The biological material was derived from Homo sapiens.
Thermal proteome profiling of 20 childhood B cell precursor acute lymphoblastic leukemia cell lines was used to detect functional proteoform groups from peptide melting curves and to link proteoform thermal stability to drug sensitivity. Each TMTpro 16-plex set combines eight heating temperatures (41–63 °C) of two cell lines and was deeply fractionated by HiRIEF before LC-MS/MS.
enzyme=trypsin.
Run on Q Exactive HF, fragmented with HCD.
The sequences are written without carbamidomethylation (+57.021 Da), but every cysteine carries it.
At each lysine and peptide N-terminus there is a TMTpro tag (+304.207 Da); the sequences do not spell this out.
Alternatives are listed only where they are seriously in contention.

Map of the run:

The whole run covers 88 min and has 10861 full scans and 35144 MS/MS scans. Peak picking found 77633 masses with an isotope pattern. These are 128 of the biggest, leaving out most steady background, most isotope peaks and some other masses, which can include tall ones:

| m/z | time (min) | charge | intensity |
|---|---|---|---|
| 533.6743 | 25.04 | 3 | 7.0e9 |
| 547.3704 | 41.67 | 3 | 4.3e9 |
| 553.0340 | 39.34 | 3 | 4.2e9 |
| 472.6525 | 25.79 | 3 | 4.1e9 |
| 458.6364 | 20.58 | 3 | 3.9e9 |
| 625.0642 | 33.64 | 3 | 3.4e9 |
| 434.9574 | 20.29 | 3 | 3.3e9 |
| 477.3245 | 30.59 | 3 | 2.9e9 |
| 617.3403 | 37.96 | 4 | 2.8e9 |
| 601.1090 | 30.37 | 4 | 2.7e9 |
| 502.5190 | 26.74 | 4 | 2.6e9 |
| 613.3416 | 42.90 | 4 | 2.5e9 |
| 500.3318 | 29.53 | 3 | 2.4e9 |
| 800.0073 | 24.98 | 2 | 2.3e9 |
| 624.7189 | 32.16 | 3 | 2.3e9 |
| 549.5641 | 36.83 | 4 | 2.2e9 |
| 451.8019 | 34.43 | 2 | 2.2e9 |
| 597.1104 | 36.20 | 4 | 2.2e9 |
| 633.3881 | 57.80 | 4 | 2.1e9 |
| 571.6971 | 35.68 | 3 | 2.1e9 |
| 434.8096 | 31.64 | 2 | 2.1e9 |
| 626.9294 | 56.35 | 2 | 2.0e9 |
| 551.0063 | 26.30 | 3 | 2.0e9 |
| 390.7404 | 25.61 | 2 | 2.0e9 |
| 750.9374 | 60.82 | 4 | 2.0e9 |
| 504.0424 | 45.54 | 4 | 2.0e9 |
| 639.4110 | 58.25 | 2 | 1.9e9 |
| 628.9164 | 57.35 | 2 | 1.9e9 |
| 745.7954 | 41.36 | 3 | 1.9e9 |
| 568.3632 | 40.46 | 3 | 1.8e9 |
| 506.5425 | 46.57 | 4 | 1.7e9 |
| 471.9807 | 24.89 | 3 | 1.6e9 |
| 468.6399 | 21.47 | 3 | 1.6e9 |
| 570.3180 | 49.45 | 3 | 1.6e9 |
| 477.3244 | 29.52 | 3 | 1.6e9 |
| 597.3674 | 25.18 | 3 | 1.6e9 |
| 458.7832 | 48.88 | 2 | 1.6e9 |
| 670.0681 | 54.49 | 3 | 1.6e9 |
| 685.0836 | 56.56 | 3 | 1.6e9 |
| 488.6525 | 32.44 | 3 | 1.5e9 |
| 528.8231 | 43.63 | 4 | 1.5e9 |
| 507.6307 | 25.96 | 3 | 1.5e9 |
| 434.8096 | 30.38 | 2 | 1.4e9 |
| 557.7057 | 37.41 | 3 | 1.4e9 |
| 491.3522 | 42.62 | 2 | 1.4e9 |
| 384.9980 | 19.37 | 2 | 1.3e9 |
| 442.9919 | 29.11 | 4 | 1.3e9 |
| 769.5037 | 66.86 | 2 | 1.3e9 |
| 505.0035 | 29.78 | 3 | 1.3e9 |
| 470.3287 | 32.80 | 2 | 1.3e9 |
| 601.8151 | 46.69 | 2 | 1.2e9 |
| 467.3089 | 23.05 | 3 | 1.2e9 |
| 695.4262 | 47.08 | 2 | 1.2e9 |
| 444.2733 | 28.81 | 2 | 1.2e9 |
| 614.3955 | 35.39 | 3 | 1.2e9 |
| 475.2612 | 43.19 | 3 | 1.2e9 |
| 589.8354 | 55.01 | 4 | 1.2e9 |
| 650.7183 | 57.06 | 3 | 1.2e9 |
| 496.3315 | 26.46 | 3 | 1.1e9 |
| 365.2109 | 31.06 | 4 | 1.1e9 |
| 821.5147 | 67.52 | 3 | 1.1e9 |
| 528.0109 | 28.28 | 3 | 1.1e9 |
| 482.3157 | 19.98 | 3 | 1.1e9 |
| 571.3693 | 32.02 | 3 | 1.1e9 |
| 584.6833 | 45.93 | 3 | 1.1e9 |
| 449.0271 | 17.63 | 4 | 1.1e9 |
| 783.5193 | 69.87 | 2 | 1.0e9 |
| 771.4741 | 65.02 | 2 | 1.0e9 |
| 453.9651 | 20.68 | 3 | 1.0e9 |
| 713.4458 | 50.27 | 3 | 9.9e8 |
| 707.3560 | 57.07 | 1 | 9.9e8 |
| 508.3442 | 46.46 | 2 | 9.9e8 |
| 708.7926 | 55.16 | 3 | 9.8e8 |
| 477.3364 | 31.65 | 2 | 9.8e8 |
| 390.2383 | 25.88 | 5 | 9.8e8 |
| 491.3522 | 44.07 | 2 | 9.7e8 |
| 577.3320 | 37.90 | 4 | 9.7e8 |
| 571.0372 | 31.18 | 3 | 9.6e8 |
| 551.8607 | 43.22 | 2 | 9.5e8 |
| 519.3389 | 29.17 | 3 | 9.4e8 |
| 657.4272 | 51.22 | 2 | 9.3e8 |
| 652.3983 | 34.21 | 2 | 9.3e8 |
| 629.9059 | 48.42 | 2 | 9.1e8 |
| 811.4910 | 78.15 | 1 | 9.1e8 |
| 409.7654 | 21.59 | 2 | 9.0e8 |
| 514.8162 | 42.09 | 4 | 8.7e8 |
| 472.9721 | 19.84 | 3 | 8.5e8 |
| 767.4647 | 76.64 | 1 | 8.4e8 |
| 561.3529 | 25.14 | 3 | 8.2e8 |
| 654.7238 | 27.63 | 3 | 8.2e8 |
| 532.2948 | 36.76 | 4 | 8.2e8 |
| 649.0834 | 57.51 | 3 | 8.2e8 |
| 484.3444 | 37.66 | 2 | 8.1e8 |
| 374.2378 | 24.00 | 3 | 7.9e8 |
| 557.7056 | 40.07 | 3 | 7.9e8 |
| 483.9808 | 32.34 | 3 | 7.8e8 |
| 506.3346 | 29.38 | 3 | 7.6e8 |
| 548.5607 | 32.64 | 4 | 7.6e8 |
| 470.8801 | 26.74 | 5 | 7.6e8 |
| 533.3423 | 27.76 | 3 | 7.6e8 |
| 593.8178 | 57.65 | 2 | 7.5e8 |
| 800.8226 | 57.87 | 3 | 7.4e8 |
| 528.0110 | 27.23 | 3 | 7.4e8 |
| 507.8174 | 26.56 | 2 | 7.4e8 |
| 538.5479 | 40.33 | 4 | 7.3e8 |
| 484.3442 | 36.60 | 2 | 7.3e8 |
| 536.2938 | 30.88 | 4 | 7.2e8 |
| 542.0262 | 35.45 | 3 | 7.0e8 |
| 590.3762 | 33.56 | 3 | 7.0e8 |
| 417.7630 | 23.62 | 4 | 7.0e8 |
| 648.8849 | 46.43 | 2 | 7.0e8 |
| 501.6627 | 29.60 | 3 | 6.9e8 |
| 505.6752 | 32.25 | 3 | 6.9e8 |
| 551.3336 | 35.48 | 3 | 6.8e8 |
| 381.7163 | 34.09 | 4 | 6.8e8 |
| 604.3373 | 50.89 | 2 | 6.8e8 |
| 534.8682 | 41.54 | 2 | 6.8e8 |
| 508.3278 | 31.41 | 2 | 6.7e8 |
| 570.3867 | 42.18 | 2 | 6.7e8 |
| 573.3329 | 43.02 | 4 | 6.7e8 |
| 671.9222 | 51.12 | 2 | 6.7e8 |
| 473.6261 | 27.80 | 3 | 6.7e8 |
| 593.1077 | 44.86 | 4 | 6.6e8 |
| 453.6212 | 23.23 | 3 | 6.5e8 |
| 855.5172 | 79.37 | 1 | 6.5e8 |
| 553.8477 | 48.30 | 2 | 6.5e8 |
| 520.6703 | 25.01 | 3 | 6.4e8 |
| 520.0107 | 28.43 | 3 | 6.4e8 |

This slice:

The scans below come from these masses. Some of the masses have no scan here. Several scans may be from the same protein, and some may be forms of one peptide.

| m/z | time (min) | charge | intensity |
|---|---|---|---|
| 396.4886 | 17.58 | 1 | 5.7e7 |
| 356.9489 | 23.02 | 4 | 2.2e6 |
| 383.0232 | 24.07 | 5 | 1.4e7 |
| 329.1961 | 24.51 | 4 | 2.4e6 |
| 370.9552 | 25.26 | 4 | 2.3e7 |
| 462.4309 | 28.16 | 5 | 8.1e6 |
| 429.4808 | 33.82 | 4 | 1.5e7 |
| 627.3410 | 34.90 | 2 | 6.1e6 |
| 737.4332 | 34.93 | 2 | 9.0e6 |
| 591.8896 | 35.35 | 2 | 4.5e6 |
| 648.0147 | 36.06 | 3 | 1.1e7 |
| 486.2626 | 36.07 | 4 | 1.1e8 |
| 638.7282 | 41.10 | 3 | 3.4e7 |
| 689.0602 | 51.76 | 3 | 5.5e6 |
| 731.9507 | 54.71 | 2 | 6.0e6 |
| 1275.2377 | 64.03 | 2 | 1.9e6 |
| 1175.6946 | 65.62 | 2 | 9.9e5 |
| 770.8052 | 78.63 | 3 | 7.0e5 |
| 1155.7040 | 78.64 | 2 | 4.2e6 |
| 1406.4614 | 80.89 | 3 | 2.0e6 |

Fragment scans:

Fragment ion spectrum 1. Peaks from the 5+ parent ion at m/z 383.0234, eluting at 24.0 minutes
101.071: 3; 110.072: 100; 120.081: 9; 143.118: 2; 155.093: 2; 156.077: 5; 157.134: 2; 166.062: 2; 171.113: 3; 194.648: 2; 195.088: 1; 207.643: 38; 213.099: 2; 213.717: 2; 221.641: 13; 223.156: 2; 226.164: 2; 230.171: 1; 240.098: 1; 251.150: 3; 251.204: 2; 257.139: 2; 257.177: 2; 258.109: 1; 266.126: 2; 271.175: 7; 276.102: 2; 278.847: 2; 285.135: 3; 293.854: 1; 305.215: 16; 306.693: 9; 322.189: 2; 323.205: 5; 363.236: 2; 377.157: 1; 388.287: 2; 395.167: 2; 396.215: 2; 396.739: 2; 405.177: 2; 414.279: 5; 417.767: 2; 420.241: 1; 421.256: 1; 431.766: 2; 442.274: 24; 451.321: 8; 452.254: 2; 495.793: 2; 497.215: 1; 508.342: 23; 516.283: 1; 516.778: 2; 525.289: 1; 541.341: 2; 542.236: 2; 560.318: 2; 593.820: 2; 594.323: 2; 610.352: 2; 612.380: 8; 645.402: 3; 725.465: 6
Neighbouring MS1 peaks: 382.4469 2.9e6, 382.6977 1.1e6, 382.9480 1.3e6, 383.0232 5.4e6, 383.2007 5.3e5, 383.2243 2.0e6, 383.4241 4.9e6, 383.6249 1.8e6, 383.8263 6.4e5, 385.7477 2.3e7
Matched peaks: 451.321 [y1 +K] | 226.164 [y1²⁺] | 508.342 [y2 +G] | 645.402 [y3 +H] | 323.205 [y3²⁺] | 396.739 [y4²⁺ +F] | 525.289 [y6²⁺ +QE] | 593.820 [y7²⁺ +H] | 396.215 [y7³⁺] | 442.274 [b1 +H] | 221.641 [b1²⁺] | 541.341 [b2 +V] | 271.175 [b2²⁺] | 612.380 [b3 +A] | 306.693 [b3²⁺] | 725.465 [b4 +L] | 363.236 [b4²⁺] | 431.766 [b5²⁺ +H] | 495.793 [b6²⁺ +Q] | 560.318 [b7²⁺ +E] | 452.254 [y5-H2O²⁺] | 516.283 [y6-H2O²⁺] | 516.778 [y6-NH3²⁺] | 414.279 [a1] | 143.118 [internal VA-CO] | 171.113 [internal VA] | 195.088 [internal HG] | 223.156 [internal LH-CO] | 240.098 [internal QE-H2O] | 251.150 [internal LH] | 257.139 [internal FH-CO] | 258.109 [internal QE] | 266.126 [internal HQ] | 285.135 [internal FH] | 322.189 [internal ALH] | 377.157 [internal HQE-H2O] | 395.167 [internal HQE] | 405.177 [internal QEF] | 421.256 [internal VALH] | 542.236 [internal HQEF] | 101.071 [immonium Q] | 110.072 [immonium H] | 120.081 [immonium F] | 305.215 [whole tag] | 594.323 [y7²⁺+i]
First choice: HVALHQEFHGK
Assignment confidence: 99%
Other possibilities: none found

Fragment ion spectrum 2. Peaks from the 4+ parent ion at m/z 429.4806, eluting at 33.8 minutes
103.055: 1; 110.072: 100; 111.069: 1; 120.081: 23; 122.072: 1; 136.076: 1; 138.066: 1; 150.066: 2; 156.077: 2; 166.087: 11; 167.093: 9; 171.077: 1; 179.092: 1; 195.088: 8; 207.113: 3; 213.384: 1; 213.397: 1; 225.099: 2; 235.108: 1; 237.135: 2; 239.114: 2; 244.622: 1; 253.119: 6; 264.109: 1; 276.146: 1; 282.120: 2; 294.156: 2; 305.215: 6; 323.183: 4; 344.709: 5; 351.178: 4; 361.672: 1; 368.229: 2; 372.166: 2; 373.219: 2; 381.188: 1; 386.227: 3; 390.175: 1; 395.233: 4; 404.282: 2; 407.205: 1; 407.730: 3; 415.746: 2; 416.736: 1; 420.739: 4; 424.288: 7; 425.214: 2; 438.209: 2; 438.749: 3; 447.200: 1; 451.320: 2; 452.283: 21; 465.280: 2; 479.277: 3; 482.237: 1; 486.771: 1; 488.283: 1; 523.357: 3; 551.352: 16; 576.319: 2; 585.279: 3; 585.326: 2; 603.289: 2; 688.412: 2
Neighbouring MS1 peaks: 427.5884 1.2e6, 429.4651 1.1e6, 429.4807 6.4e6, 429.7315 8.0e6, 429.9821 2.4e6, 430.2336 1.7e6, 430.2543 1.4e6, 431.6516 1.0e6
Matched peaks: 166.087 [y1 +F] | 253.119 [y2 +S] | 390.175 [y3 +H] | 447.200 [y4 +G] | 603.289 [y6 +GV] | 452.283 [b1 +F] | 551.352 [b2 +V] | 688.412 [b3 +H] | 344.709 [b3²⁺] | 395.233 [b4²⁺ +T] | 438.749 [b5²⁺ +S] | 488.283 [b6²⁺ +V] | 585.326 [b8²⁺ +HG] | 235.108 [y2-H2O] | 372.166 [y3-H2O] | 585.279 [y6-H2O] | 361.672 [y7-H2O²⁺] | 386.227 [b4-H2O²⁺] | 479.277 [b6-H2O²⁺] | 576.319 [b8-H2O²⁺] | 424.288 [a1] | 523.357 [a2] | 167.093 [internal HG-CO] | 195.088 [internal HG] | 225.099 [internal HS] | 237.135 [internal VH] | 239.114 [internal HT] | 264.109 [internal GHS-H2O] | 282.120 [internal GHS] | 294.156 [internal VHG] | 351.178 [internal HGVG] | 381.188 [internal SVHG] | 425.214 [internal VHTS] | 110.072 [immonium H] | 120.081 [immonium F] | 305.215 [whole tag]
First choice: FVHTSVHGVGHSF
Assignment confidence: 99%
Other possibilities: none found

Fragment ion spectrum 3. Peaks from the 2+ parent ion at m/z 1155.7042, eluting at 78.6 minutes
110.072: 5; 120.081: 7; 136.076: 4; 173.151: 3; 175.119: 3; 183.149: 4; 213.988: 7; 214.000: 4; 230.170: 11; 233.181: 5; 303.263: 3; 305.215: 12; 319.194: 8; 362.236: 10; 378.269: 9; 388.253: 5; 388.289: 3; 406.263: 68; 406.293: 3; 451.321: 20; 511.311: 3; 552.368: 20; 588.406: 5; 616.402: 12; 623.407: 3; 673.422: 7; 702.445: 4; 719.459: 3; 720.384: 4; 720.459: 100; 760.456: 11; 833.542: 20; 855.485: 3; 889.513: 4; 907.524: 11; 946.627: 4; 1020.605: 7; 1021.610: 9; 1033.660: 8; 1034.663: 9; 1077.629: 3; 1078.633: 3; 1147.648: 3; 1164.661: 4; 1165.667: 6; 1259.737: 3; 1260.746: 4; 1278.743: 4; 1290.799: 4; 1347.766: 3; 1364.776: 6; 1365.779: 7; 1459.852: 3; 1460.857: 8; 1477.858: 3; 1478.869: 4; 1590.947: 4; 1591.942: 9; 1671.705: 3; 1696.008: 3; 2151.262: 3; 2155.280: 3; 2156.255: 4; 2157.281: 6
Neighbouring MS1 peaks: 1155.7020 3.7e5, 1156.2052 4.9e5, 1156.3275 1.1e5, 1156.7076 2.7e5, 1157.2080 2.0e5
Matched peaks: 451.321 [y1 +K] | 552.368 [y2 +T] | 623.407 [y3 +A] | 720.459 [y4 +P] | 833.542 [y5 +L] | 946.627 [y6 +L] | 1033.660 [y7 +S] | 1290.799 [y10 +GSL] | 702.445 [y11²⁺ +L] | 406.263 [b1 +T] | 616.402 [b3 +PI] | 673.422 [b4 +G] | 760.456 [b5 +S] | 907.524 [b6 +F] | 1020.605 [b7 +L] | 1077.629 [b8 +G] | 1164.661 [b9 +S] | 1364.776 [b11 +LS] | 1477.858 [b12 +L] | 1590.947 [b13 +L] | 889.513 [b6-H2O] | 1259.737 [b10-H2O] | 1459.852 [b12-H2O] | 378.269 [a1] | 588.406 [a3] | 120.081 [immonium F] | 305.215 [whole tag] | 1021.610 [b7+i] | 1034.663 [y7+i] | 1078.633 [b8+i] | 1165.667 [b9+i] | 1260.746 [b10-H2O+i] | 1365.779 [b11+i] | 1478.869 [b12+i]
First choice: TPIGSFLGSLSLLPATK
Assignment confidence: 99%
Other possibilities: none found

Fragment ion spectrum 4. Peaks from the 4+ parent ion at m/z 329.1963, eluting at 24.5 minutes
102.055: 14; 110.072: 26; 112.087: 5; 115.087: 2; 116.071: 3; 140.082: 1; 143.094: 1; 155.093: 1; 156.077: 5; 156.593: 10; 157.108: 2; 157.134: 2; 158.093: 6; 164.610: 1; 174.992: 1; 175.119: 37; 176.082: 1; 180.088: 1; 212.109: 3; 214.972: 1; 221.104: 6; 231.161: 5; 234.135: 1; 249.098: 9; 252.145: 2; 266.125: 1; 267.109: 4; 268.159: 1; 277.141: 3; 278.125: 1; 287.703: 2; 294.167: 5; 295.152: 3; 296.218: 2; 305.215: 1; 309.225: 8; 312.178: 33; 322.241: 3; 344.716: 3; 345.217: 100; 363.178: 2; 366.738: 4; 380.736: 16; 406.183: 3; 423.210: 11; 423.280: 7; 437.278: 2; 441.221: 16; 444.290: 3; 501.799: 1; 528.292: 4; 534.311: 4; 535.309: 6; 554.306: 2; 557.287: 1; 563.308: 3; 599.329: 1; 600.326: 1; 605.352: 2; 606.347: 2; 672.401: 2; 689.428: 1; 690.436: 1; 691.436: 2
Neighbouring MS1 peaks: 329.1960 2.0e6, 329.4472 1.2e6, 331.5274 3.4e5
Matched peaks: 175.119 [y1 +R] | 312.178 [y2 +H] | 156.593 [y2²⁺] | 441.221 [y3 +E] | 554.306 [y4 +L] | 231.161 [b1²⁺ +R] | 287.703 [b2²⁺ +L] | 689.428 [b3 +D] | 345.217 [b3²⁺] | 380.736 [b4²⁺ +A] | 437.278 [b5²⁺ +L] | 501.799 [b6²⁺ +E] | 157.108 [y1-H2O] | 158.093 [y1-NH3] | 294.167 [y2-H2O] | 295.152 [y2-NH3] | 423.210 [y3-H2O] | 212.109 [y3-H2O²⁺] | 672.401 [b3-NH3] | 249.098 [internal EH-H2O] | 267.109 [internal EH] | 102.055 [immonium E] | 110.072 [immonium H] | 112.087 [immonium R-NH3] | 305.215 [whole tag]
First choice: RLDALEHR
Assignment confidence: 99%
Other possibilities: none found

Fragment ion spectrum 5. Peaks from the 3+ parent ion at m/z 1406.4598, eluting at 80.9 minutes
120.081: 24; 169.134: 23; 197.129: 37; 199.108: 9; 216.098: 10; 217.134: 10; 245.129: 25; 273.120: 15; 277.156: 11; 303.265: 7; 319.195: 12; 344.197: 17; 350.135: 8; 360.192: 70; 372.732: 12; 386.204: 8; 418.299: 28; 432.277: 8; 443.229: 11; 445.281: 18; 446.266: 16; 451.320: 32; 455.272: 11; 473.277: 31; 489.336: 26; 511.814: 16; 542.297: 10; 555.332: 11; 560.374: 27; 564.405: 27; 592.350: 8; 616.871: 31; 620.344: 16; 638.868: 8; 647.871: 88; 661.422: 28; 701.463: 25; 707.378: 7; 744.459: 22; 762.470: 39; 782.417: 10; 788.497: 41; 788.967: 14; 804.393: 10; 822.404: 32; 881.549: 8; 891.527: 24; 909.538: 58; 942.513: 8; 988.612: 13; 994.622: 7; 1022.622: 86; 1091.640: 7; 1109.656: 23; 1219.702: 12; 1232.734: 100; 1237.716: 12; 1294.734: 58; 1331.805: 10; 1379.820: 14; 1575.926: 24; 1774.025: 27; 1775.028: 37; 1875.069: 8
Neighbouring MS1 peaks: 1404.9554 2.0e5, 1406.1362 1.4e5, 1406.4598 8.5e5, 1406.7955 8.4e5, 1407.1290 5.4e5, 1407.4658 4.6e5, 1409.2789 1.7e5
Matched peaks: 451.320 [y1 +K] | 564.405 [y2 +L] | 701.463 [y3 +H] | 788.497 [y4 +S] | 988.612 [y6 +TV] | 1232.734 [y8 +PF] | 616.871 [y8²⁺] | 1331.805 [y9 +V] | 1575.926 [y11 +PF] | 1774.025 [y13 +PT] | 1875.069 [y14 +T] | 418.299 [b1 +L] | 489.336 [b2 +A] | 560.374 [b3 +A] | 661.422 [b4 +T] | 762.470 [b5 +T] | 909.538 [b6 +F] | 1022.622 [b7 +I] | 1109.656 [b8 +S] | 1237.716 [b9 +Q] | 1294.734 [b10 +G] | 744.459 [b5-H2O] | 891.527 [b6-H2O] | 1091.640 [b8-H2O] | 1219.702 [b9-H2O] | 881.549 [a6] | 994.622 [a7] | 169.134 [internal PV-CO] | 197.129 [internal PV] | 199.108 [internal TP] | 216.098 [internal SQ] | 217.134 [internal PF-CO] | 245.129 [internal PF] | 273.120 [internal SQG] | 277.156 [internal YL] | 344.197 [internal PFV] | 350.135 [internal FSD] | 360.192 [internal PVY] | 386.204 [internal ISQG] | 443.229 [internal PTPF] | 473.277 [internal IPVY] | 542.297 [internal PTPFV] | 620.344 [internal PVYLF] | 707.378 [internal PVYLFS] | 120.081 [immonium F] | 1775.028 [y13+i]
First choice: LAATTFISQGIPVYLFSDITPTPFVPFTVSHLK via the M+1 peak
Assignment confidence: 99%
Other possibilities: none found

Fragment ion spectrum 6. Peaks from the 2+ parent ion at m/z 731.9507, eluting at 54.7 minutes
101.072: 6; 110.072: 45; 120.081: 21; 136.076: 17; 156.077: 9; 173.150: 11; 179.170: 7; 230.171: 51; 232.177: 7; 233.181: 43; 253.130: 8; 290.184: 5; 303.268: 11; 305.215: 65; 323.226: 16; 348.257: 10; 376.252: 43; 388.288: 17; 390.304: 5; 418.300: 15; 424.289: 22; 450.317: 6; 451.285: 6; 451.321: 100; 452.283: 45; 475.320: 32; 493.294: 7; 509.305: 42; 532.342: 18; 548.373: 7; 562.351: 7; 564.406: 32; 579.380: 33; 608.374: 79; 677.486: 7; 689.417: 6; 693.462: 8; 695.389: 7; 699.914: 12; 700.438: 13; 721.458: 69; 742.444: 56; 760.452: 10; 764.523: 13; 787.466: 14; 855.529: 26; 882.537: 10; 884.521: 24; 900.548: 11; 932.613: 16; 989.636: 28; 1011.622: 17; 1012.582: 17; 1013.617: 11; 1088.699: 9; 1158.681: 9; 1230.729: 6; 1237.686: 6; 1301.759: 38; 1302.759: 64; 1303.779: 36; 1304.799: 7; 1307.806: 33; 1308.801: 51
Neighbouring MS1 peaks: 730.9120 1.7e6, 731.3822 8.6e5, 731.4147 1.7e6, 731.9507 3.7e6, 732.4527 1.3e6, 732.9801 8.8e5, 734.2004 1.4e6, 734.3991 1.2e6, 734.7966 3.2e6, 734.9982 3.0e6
Matched peaks: 451.321 [y1 +K] | 579.380 [y2 +Q] | 742.444 [y3 +Y] | 855.529 [y4 +I] | 1011.622 [y6 +GV] | 452.283 [b1 +F] | 509.305 [b2 +G] | 608.374 [b3 +V] | 721.458 [b4 +I] | 884.521 [b5 +Y] | 1012.582 [b6 +Q] | 562.351 [y2-NH3] | 424.289 [a1] | 693.462 [a4] | 101.072 [immonium Q] | 120.081 [immonium F] | 136.076 [immonium Y] | 305.215 [whole tag]
First choice: FGVIYQK
Assignment confidence: 99%
Other possibilities: none found

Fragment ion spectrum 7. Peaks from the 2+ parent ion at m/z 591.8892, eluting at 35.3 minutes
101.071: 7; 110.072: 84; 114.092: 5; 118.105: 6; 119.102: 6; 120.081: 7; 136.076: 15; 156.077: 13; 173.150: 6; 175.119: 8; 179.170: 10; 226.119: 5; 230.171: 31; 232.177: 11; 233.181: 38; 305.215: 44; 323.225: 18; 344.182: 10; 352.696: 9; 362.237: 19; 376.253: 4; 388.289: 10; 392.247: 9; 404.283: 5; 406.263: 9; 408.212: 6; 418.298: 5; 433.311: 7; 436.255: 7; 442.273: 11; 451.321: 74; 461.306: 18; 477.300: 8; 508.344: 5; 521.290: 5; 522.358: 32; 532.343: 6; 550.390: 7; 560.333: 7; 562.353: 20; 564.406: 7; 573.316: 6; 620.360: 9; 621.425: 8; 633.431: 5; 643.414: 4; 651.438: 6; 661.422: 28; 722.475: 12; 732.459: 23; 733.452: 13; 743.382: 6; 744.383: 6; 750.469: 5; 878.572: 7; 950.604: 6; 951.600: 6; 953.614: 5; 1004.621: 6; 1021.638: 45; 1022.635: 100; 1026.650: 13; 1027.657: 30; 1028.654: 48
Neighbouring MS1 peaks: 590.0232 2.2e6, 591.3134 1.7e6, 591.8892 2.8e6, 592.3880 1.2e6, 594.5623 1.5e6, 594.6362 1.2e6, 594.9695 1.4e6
Matched peaks: -
First choice: unassigned

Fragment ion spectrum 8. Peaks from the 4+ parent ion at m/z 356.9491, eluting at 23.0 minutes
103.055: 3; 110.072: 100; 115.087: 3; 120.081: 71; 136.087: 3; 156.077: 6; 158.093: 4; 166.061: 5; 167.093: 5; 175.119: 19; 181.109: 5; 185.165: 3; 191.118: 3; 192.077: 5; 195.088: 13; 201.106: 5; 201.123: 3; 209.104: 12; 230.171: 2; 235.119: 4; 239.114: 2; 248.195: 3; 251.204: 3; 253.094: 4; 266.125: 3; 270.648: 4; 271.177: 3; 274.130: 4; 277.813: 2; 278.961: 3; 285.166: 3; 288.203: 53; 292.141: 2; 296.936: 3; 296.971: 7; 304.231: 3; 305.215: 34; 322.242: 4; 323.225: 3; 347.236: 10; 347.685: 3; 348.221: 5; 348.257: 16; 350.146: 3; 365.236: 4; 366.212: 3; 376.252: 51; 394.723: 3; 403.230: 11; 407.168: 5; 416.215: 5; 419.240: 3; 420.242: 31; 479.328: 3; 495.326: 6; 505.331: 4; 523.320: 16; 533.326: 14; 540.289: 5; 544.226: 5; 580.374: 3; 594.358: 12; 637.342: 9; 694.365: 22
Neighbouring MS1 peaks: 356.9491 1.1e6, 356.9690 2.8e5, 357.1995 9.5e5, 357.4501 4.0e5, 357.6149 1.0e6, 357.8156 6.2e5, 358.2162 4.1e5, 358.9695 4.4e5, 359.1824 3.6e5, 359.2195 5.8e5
Matched peaks: 175.119 [y1 +R] | 288.203 [y2 +L] | 403.230 [y3 +D] | 540.289 [y4 +H] | 270.648 [y4²⁺] | 637.342 [y5 +P] | 694.365 [y6 +G] | 347.685 [y6²⁺] | 416.215 [y7²⁺ +H] | 277.813 [y7³⁺] | 376.252 [b1 +A] | 523.320 [b2 +F] | 594.358 [b3 +A] | 366.212 [b4²⁺ +H] | 394.723 [b5²⁺ +G] | 158.093 [y1-NH3] | 271.177 [y2-NH3] | 348.257 [a1] | 495.326 [a2] | 167.093 [internal HG-CO] | 181.109 [internal AH-CO] | 195.088 [internal HG] | 209.104 [internal AH] | 235.119 [internal PH] | 253.094 [internal HD] | 266.125 [internal AHG] | 292.141 [internal HGP] | 350.146 [internal PHD] | 407.168 [internal GPHD] | 110.072 [immonium H] | 120.081 [immonium F] | 305.215 [whole tag]
First choice: AFAHGPHDLR
Assignment confidence: 99%
Other possibilities: none found

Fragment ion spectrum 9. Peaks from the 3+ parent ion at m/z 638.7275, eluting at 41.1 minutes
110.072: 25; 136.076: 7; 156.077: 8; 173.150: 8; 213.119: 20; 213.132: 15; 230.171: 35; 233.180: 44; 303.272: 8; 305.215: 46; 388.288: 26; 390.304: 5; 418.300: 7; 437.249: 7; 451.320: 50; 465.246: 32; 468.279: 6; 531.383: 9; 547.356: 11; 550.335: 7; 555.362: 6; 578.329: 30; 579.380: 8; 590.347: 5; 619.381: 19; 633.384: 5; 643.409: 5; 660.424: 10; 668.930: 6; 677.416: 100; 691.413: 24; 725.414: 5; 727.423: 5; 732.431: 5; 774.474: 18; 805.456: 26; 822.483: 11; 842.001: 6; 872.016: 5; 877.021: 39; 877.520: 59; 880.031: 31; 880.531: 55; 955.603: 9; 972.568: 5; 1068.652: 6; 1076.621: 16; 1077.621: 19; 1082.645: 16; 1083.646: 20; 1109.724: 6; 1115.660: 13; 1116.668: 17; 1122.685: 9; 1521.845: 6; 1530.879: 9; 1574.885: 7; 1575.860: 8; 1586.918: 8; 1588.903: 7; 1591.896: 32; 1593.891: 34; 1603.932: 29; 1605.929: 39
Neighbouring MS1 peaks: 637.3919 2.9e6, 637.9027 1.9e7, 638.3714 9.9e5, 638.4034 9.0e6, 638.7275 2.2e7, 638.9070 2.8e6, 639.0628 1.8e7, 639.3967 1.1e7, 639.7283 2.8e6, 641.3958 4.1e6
Matched peaks: 451.320 [y1 +K] | 677.416 [y3 +PE] | 1109.724 [y4 +K] | 555.362 [y4²⁺] | 668.930 [y6²⁺ +LN] | 465.246 [b1 +C] | 578.329 [b2 +L] | 691.413 [b3 +L] | 805.456 [b4 +N] | 619.381 [b5²⁺ +K] | 732.431 [b7²⁺ +PE] | 437.249 [a1] | 550.335 [a2] | 305.215 [whole tag]
First choice: CLLNKPEK
Assignment confidence: 99%
Other possibilities: none found

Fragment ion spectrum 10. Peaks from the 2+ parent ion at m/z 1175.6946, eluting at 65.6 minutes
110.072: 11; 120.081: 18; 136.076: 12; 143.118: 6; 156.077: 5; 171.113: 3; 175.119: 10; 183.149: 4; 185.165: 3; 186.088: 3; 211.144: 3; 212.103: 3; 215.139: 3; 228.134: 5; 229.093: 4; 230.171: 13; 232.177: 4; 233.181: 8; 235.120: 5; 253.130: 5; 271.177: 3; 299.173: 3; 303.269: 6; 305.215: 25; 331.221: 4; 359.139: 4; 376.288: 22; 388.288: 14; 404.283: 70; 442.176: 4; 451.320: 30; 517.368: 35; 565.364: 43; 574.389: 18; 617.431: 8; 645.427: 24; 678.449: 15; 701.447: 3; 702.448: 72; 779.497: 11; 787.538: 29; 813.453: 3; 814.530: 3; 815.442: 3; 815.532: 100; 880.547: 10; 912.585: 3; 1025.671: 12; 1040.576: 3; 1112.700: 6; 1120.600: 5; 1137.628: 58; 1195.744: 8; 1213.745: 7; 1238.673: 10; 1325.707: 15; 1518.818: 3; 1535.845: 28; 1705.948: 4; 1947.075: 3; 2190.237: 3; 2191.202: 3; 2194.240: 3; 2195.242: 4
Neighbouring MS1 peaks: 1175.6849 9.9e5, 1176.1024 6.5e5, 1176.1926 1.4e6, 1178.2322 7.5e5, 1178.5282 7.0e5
Matched peaks: 451.320 [y1 +K] | 565.364 [y2 +N] | 678.449 [y3 +I] | 779.497 [y4 +T] | 880.547 [y5 +T] | 1040.576 [y6 +C] | 1137.628 [y7 +P] | 1238.673 [y8 +T] | 1325.707 [y9 +S] | 1535.845 [y11 +PI] | 1705.948 [y13 +GL] | 404.283 [b1 +V] | 517.368 [b2 +L] | 574.389 [b3 +G] | 645.427 [b4 +A] | 702.448 [b5 +G] | 815.532 [b6 +L] | 912.585 [b7 +P] | 1025.671 [b8 +I] | 1112.700 [b9 +S] | 1213.745 [b10 +T] | 1120.600 [y7-NH3] | 1518.818 [y11-NH3] | 1195.744 [b10-H2O] | 376.288 [a1] | 617.431 [a4] | 787.538 [a6] | 143.118 [internal LG-CO] | 171.113 [internal LG] | 183.149 [internal LP-CO] | 186.088 [internal GAG] | 211.144 [internal LP] | 215.139 [internal TI] | 228.134 [internal IN] | 299.173 [internal LGAG] | 359.139 [internal TPC] | 305.215 [whole tag]
First choice: VLGAGLPISTPCTTINK
Assignment confidence: 99%
Other possibilities: none found

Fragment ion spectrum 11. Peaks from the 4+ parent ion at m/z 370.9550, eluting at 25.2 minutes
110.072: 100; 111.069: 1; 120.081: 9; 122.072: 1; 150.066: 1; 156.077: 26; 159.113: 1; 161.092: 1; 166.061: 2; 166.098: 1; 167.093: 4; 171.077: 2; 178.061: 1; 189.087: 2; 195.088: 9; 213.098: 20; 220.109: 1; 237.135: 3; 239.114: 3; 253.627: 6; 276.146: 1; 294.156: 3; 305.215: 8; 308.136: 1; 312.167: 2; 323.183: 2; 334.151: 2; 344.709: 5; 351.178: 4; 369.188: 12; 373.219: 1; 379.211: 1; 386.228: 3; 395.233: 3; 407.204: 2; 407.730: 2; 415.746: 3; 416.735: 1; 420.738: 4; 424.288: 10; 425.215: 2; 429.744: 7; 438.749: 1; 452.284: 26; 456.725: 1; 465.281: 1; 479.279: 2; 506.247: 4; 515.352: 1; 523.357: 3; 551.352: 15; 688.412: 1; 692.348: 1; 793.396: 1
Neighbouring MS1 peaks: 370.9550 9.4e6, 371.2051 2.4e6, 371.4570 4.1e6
Against scan 2, the neutral mass is about 234.10 Da lighter. Recurring here: scan 2's b1, b2, b3, b3²⁺, b4²⁺ and b5²⁺. Moved by the same mass: that scan's y3 to 156.077 (y1 here), y4 to 213.098 (y2 here), y6 to 369.188 (y4 here).
Matched peaks: 156.077 [y1 +H] | 213.098 [y2 +G] | 312.167 [y3 +V] | 369.188 [y4 +G] | 506.247 [y5 +H] | 253.627 [y5²⁺] | 692.348 [y7 +SV] | 793.396 [y8 +T] | 452.284 [b1 +F] | 551.352 [b2 +V] | 688.412 [b3 +H] | 344.709 [b3²⁺] | 395.233 [b4²⁺ +T] | 438.749 [b5²⁺ +S] | 195.088 [y2-H2O] | 294.156 [y3-H2O] | 351.178 [y4-H2O] | 456.725 [y9-H2O²⁺] | 386.228 [b4-H2O²⁺] | 429.744 [b5-H2O²⁺] | 479.279 [b6-H2O²⁺] | 424.288 [a1] | 523.357 [a2] | 161.092 [internal TS-CO] | 171.077 [internal TS-H2O] | 189.087 [internal TS] | 237.135 [internal VH] | 239.114 [internal HT] | 425.215 [internal VHTS] | 110.072 [immonium H] | 120.081 [immonium F] | 305.215 [whole tag]
First choice: FVHTSVHGVGH
Assignment confidence: 99%
Other possibilities: none found

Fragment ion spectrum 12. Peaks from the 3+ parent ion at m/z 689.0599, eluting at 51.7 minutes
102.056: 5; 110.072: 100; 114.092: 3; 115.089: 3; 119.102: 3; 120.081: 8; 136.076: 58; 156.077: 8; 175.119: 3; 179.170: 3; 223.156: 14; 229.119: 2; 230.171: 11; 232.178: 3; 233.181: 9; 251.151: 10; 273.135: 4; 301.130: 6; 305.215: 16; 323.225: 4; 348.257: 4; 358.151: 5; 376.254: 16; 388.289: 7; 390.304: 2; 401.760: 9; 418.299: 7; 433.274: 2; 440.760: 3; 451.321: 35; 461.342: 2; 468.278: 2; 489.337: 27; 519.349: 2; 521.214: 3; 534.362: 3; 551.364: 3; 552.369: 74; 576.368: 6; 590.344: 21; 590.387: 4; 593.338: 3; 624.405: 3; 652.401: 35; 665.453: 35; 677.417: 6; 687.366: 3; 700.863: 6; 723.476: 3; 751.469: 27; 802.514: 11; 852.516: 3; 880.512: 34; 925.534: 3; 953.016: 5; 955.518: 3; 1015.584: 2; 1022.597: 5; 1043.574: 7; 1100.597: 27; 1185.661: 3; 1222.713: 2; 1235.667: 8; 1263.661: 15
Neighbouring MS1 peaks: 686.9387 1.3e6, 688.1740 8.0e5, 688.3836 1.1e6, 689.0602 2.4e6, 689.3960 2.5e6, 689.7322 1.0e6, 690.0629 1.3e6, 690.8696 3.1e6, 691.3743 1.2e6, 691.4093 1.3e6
Matched peaks: 451.321 [y1 +K] | 552.369 [y2 +T] | 665.453 [y3 +I] | 802.514 [y4 +H] | 401.760 [y4²⁺] | 1022.597 [y6 +GY] | 1185.661 [y7 +Y] | 593.338 [y7²⁺] | 376.254 [b1 +A] | 489.337 [b2 +I] | 652.401 [b3 +Y] | 751.469 [b4 +V] | 880.512 [b5 +E] | 1043.574 [b6 +Y] | 1100.597 [b7 +G] | 1263.661 [b8 +Y] | 700.863 [b9²⁺ +H] | 534.362 [y2-H2O] | 348.257 [a1] | 461.342 [a2] | 624.405 [a3] | 723.476 [a4] | 852.516 [a5] | 1015.584 [a6] | 1235.667 [a8] | 223.156 [internal HI-CO] | 229.119 [internal VE] | 251.151 [internal HI] | 273.135 [internal YH-CO] | 301.130 [internal YH] | 358.151 [internal GYH] | 521.214 [internal YGYH] | 102.056 [immonium E] | 110.072 [immonium H] | 136.076 [immonium Y] | 305.215 [whole tag]
First choice: AIYVEYGYHITK
Assignment confidence: 99%
Other possibilities: none found

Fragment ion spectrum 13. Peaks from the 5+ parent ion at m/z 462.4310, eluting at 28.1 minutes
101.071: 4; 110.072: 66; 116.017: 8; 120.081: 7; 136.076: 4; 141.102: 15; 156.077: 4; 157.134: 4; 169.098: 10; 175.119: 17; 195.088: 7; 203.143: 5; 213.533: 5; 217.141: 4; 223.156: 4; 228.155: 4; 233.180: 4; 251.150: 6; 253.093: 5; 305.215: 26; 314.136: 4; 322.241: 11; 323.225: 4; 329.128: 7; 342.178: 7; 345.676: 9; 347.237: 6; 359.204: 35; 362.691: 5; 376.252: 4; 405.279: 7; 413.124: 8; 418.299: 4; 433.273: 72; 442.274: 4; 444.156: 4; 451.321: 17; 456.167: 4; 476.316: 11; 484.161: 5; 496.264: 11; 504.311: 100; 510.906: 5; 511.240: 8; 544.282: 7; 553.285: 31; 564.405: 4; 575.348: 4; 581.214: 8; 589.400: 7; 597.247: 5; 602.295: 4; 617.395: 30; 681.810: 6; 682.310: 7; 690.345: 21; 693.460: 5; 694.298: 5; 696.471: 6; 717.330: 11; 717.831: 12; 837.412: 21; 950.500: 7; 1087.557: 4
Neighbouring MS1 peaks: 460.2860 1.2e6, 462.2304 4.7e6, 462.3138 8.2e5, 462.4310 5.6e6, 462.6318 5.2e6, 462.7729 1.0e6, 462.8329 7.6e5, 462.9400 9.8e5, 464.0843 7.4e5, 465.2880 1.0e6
Matched peaks: 175.119 [y1 +R] | 359.204 [y3 +PS] | 496.264 [y4 +H] | 553.285 [y5 +G] | 690.345 [y6 +H] | 345.676 [y6²⁺] | 837.412 [y7 +F] | 950.500 [y8 +L] | 1087.557 [y9 +H] | 544.282 [y9²⁺] | 681.810 [y11²⁺ +CD] | 717.330 [y12²⁺ +A] | 510.906 [y13³⁺ +P] | 433.273 [b1 +Q] | 504.311 [b2 +A] | 617.395 [b3 +L] | 342.178 [y3-NH3] | 405.279 [a1] | 476.316 [a2] | 589.400 [a3] | 141.102 [internal PA-CO] | 169.098 [internal PA] | 195.088 [internal HG] | 223.156 [internal HL-CO] | 251.150 [internal HL] | 253.093 [internal DH] | 329.128 [internal CPA] | 413.124 [internal CDH] | 444.156 [internal PACD] | 484.161 [internal ACDH] | 581.214 [internal PACDH] | 694.298 [internal PACDHL] | 101.071 [immonium Q] | 110.072 [immonium H] | 120.081 [immonium F] | 305.215 [whole tag] | 511.240 [y13³⁺+i] | 682.310 [y11²⁺+i] | 717.831 [y12²⁺+i]
First choice: QALCPACDHLFHGHPSR via the M+1 peak
Assignment confidence: 99%
Other possibilities: none found

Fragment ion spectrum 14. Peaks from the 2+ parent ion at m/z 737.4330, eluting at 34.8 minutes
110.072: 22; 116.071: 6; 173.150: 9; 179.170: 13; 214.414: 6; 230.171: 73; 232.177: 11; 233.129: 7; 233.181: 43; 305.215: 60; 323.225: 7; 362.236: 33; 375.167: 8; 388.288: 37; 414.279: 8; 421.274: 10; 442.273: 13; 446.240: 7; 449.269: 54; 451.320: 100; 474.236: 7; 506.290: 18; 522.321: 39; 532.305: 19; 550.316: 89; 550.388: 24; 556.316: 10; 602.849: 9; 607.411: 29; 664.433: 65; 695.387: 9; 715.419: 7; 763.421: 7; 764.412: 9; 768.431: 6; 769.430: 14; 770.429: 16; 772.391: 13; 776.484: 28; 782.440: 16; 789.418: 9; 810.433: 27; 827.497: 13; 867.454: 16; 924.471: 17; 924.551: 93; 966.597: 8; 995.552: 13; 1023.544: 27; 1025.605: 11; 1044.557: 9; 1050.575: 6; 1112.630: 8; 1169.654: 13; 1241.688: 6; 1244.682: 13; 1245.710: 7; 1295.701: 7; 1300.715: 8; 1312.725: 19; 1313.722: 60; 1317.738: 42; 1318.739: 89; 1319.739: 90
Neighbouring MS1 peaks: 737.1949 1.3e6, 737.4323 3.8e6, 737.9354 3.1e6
Matched peaks: 451.320 [y1 +K] | 550.388 [y2 +V] | 607.411 [y3 +G] | 664.433 [y4 +G] | 827.497 [y5 +Y] | 924.551 [y6 +P] | 1025.605 [y7 +T] | 1112.630 [y8 +S] | 362.236 [b1 +G] | 449.269 [b2 +S] | 550.316 [b3 +T] | 810.433 [b5 +PY] | 867.454 [b6 +G] | 924.471 [b7 +G] | 1023.544 [b8 +V] | 532.305 [b3-H2O] | 421.274 [a2] | 522.321 [a3] | 782.440 [a5] | 995.552 [a8] | 375.167 [internal PYGG] | 474.236 [internal PYGGV] | 305.215 [whole tag]
First choice: GSTPYGGVK
Assignment confidence: 99%
Other possibilities: none found

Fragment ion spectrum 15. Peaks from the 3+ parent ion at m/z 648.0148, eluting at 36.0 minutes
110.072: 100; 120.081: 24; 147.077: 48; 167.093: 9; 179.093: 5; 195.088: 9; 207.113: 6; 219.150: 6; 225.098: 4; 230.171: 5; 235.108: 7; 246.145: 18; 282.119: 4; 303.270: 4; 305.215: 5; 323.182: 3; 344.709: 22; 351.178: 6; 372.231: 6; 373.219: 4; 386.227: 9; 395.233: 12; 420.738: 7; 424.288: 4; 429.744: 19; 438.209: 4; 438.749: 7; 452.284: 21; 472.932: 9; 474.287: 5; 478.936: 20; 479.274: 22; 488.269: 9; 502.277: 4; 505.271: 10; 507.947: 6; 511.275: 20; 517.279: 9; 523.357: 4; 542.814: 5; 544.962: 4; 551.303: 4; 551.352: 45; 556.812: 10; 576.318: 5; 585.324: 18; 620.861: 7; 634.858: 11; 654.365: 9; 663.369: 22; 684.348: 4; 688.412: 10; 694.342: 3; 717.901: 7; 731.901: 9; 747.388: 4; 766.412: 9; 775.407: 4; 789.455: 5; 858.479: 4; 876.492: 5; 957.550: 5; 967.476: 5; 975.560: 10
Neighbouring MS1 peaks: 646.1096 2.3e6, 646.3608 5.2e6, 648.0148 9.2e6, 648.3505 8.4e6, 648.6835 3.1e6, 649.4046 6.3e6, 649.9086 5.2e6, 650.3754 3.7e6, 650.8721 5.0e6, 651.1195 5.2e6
Relative to scan 2, this peptide measures about 227.13 Da heavier. Shared peaks include scan 2's b1, b2, b3, b3²⁺, b4²⁺, b5²⁺ and b8²⁺.
Matched peaks: 147.077 [y1 +Q] | 246.145 [y2 +V] | 967.476 [y9] | 452.284 [b1 +F] | 551.352 [b2 +V] | 688.412 [b3 +H] | 344.709 [b3²⁺] | 789.455 [b4 +T] | 395.233 [b4²⁺] | 876.492 [b5 +S] | 438.749 [b5²⁺] | 975.560 [b6 +V] | 556.812 [b7²⁺ +H] | 585.324 [b8²⁺ +G] | 634.858 [b9²⁺ +V] | 663.369 [b10²⁺ +G] | 731.901 [b11²⁺ +H] | 775.407 [b12²⁺ +S] | 386.227 [b4-H2O²⁺] | 858.479 [b5-H2O] | 429.744 [b5-H2O²⁺] | 957.550 [b6-H2O] | 479.274 [b6-H2O²⁺] | 576.318 [b8-H2O²⁺] | 654.365 [b10-H2O²⁺] | 766.412 [b12-H2O²⁺] | 424.288 [a1] | 523.357 [a2] | 167.093 [internal HG-CO] | 195.088 [internal HG] | 207.113 [internal SF-CO] | 225.098 [internal HS] | 235.108 [internal SF] | 282.119 [internal GHS] | 351.178 [internal HGVG] | 110.072 [immonium H] | 120.081 [immonium F] | 305.215 [whole tag]
First choice: FVHTSVHGVGHSFVQ
Assignment confidence: 99%
Other possibilities: none found

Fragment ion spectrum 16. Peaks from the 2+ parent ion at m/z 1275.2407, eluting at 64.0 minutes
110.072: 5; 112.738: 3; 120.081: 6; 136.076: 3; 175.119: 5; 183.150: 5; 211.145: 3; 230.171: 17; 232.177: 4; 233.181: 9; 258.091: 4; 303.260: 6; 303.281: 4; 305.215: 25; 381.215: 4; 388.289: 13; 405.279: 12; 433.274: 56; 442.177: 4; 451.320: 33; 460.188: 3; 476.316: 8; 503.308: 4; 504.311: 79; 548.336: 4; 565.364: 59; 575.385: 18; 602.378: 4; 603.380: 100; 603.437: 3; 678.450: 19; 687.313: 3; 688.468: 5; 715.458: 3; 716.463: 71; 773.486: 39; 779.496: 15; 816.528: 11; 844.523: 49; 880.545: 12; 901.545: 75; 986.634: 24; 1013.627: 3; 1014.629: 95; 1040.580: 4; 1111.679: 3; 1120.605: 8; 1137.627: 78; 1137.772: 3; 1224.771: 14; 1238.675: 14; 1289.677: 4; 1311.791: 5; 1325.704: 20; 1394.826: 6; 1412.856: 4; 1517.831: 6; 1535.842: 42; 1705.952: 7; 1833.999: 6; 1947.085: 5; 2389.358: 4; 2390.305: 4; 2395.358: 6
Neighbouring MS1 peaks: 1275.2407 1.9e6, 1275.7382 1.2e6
Against scan 10, the neutral mass is about 199.09 Da heavier. Recurring here: scan 10's y4, y5, y6, y7, y8, y9, y11 and y13. Shifted by that mass: that scan's b1 to 603.380 (b3 here), b2 to 716.463 (b4 here), b3 to 773.486 (b5 here), b4 to 844.523 (b6 here), b5 to 901.545 (b7 here).
Matched peaks: 451.320 [y1 +K] | 565.364 [y2 +N] | 678.450 [y3 +I] | 779.496 [y4 +T] | 880.545 [y5 +T] | 1040.580 [y6 +C] | 1137.627 [y7 +P] | 1238.675 [y8 +T] | 1325.704 [y9 +S] | 1535.842 [y11 +PI] | 1705.952 [y13 +GL] | 1833.999 [y15 +GA] | 1947.085 [y16 +L] | 433.274 [b1 +Q] | 504.311 [b2 +A] | 603.380 [b3 +V] | 716.463 [b4 +L] | 773.486 [b5 +G] | 844.523 [b6 +A] | 901.545 [b7 +G] | 1014.629 [b8 +L] | 1111.679 [b9 +P] | 1224.771 [b10 +I] | 1311.791 [b11 +S] | 1412.856 [b12 +T] | 548.336 [y2-NH3] | 1120.605 [y7-NH3] | 1517.831 [y11-H2O] | 1394.826 [b12-H2O] | 405.279 [a1] | 476.316 [a2] | 575.385 [a3] | 688.468 [a4] | 816.528 [a6] | 986.634 [a8] | 183.150 [internal LP-CO] | 211.145 [internal LP] | 258.091 [internal PC] | 460.188 [internal TPCT] | 687.313 [internal PCTTIN] | 305.215 [whole tag]
First choice: QAVLGAGLPISTPCTTINK
Assignment confidence: 99%
Other possibilities: none found

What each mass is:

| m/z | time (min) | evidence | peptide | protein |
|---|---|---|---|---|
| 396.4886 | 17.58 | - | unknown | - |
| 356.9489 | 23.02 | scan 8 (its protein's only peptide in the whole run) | AFAHGPHDLR | UNK (rests on one peptide) |
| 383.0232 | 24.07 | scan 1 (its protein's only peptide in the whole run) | HVALHQEFHGK | FMC1 (rests on one peptide) |
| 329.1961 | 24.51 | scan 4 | RLDALEHR | MICALL1 |
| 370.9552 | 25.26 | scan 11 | FVHTSVHGVGH | PGM2 |
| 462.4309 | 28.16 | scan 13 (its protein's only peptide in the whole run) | QALCPACDHLFHGHPSR via the M+1 peak | RNF31 (rests on one peptide) |
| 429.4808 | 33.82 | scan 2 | FVHTSVHGVGHSF | PGM2 |
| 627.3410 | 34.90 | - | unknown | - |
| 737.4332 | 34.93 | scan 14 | GSTPYGGVK | ACAT1 |
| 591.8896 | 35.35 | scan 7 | unknown | - |
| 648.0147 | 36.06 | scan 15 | FVHTSVHGVGHSFVQ | PGM2 |
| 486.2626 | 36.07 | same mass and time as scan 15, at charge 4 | FVHTSVHGVGHSFVQ | PGM2 |
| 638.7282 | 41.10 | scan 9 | CLLNKPEK | MICALL1 |
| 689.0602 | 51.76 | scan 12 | AIYVEYGYHITK | PGM2 |
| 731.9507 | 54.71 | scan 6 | FGVIYQK | RAP1GAP2 (or a close relative) |
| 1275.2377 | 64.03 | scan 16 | QAVLGAGLPISTPCTTINK | ACAT1 |
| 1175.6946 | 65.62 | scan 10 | VLGAGLPISTPCTTINK | ACAT1 |
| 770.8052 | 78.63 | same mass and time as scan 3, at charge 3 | TPIGSFLGSLSLLPATK | ACAT1 |
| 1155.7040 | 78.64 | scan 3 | TPIGSFLGSLSLLPATK | ACAT1 |
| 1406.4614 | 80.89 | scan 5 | LAATTFISQGIPVYLFSDITPTPFVPFTVSHLK via the M+1 peak | PGM2 |

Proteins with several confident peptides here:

- Scans 2, 5, 11, 12 and 15: 5 peptides of Phosphopentomutase (PGM2, Q96G03). These scans cover residues 123-155, 250-264 and 467-478 of its 612 residues.
- Scans 3, 10, 14 and 16: 4 peptides of Acetyl-CoA acetyltransferase, mitochondrial (ACAT1, P24752). These scans cover residues 50-66, 106-124 and 166-174 of its 427 residues.
- Scans 4 and 9: 2 peptides of MICAL-like protein 1 (MICALL1, Q8N3F8). These scans cover residues 694-701 and 764-771 of its 863 residues.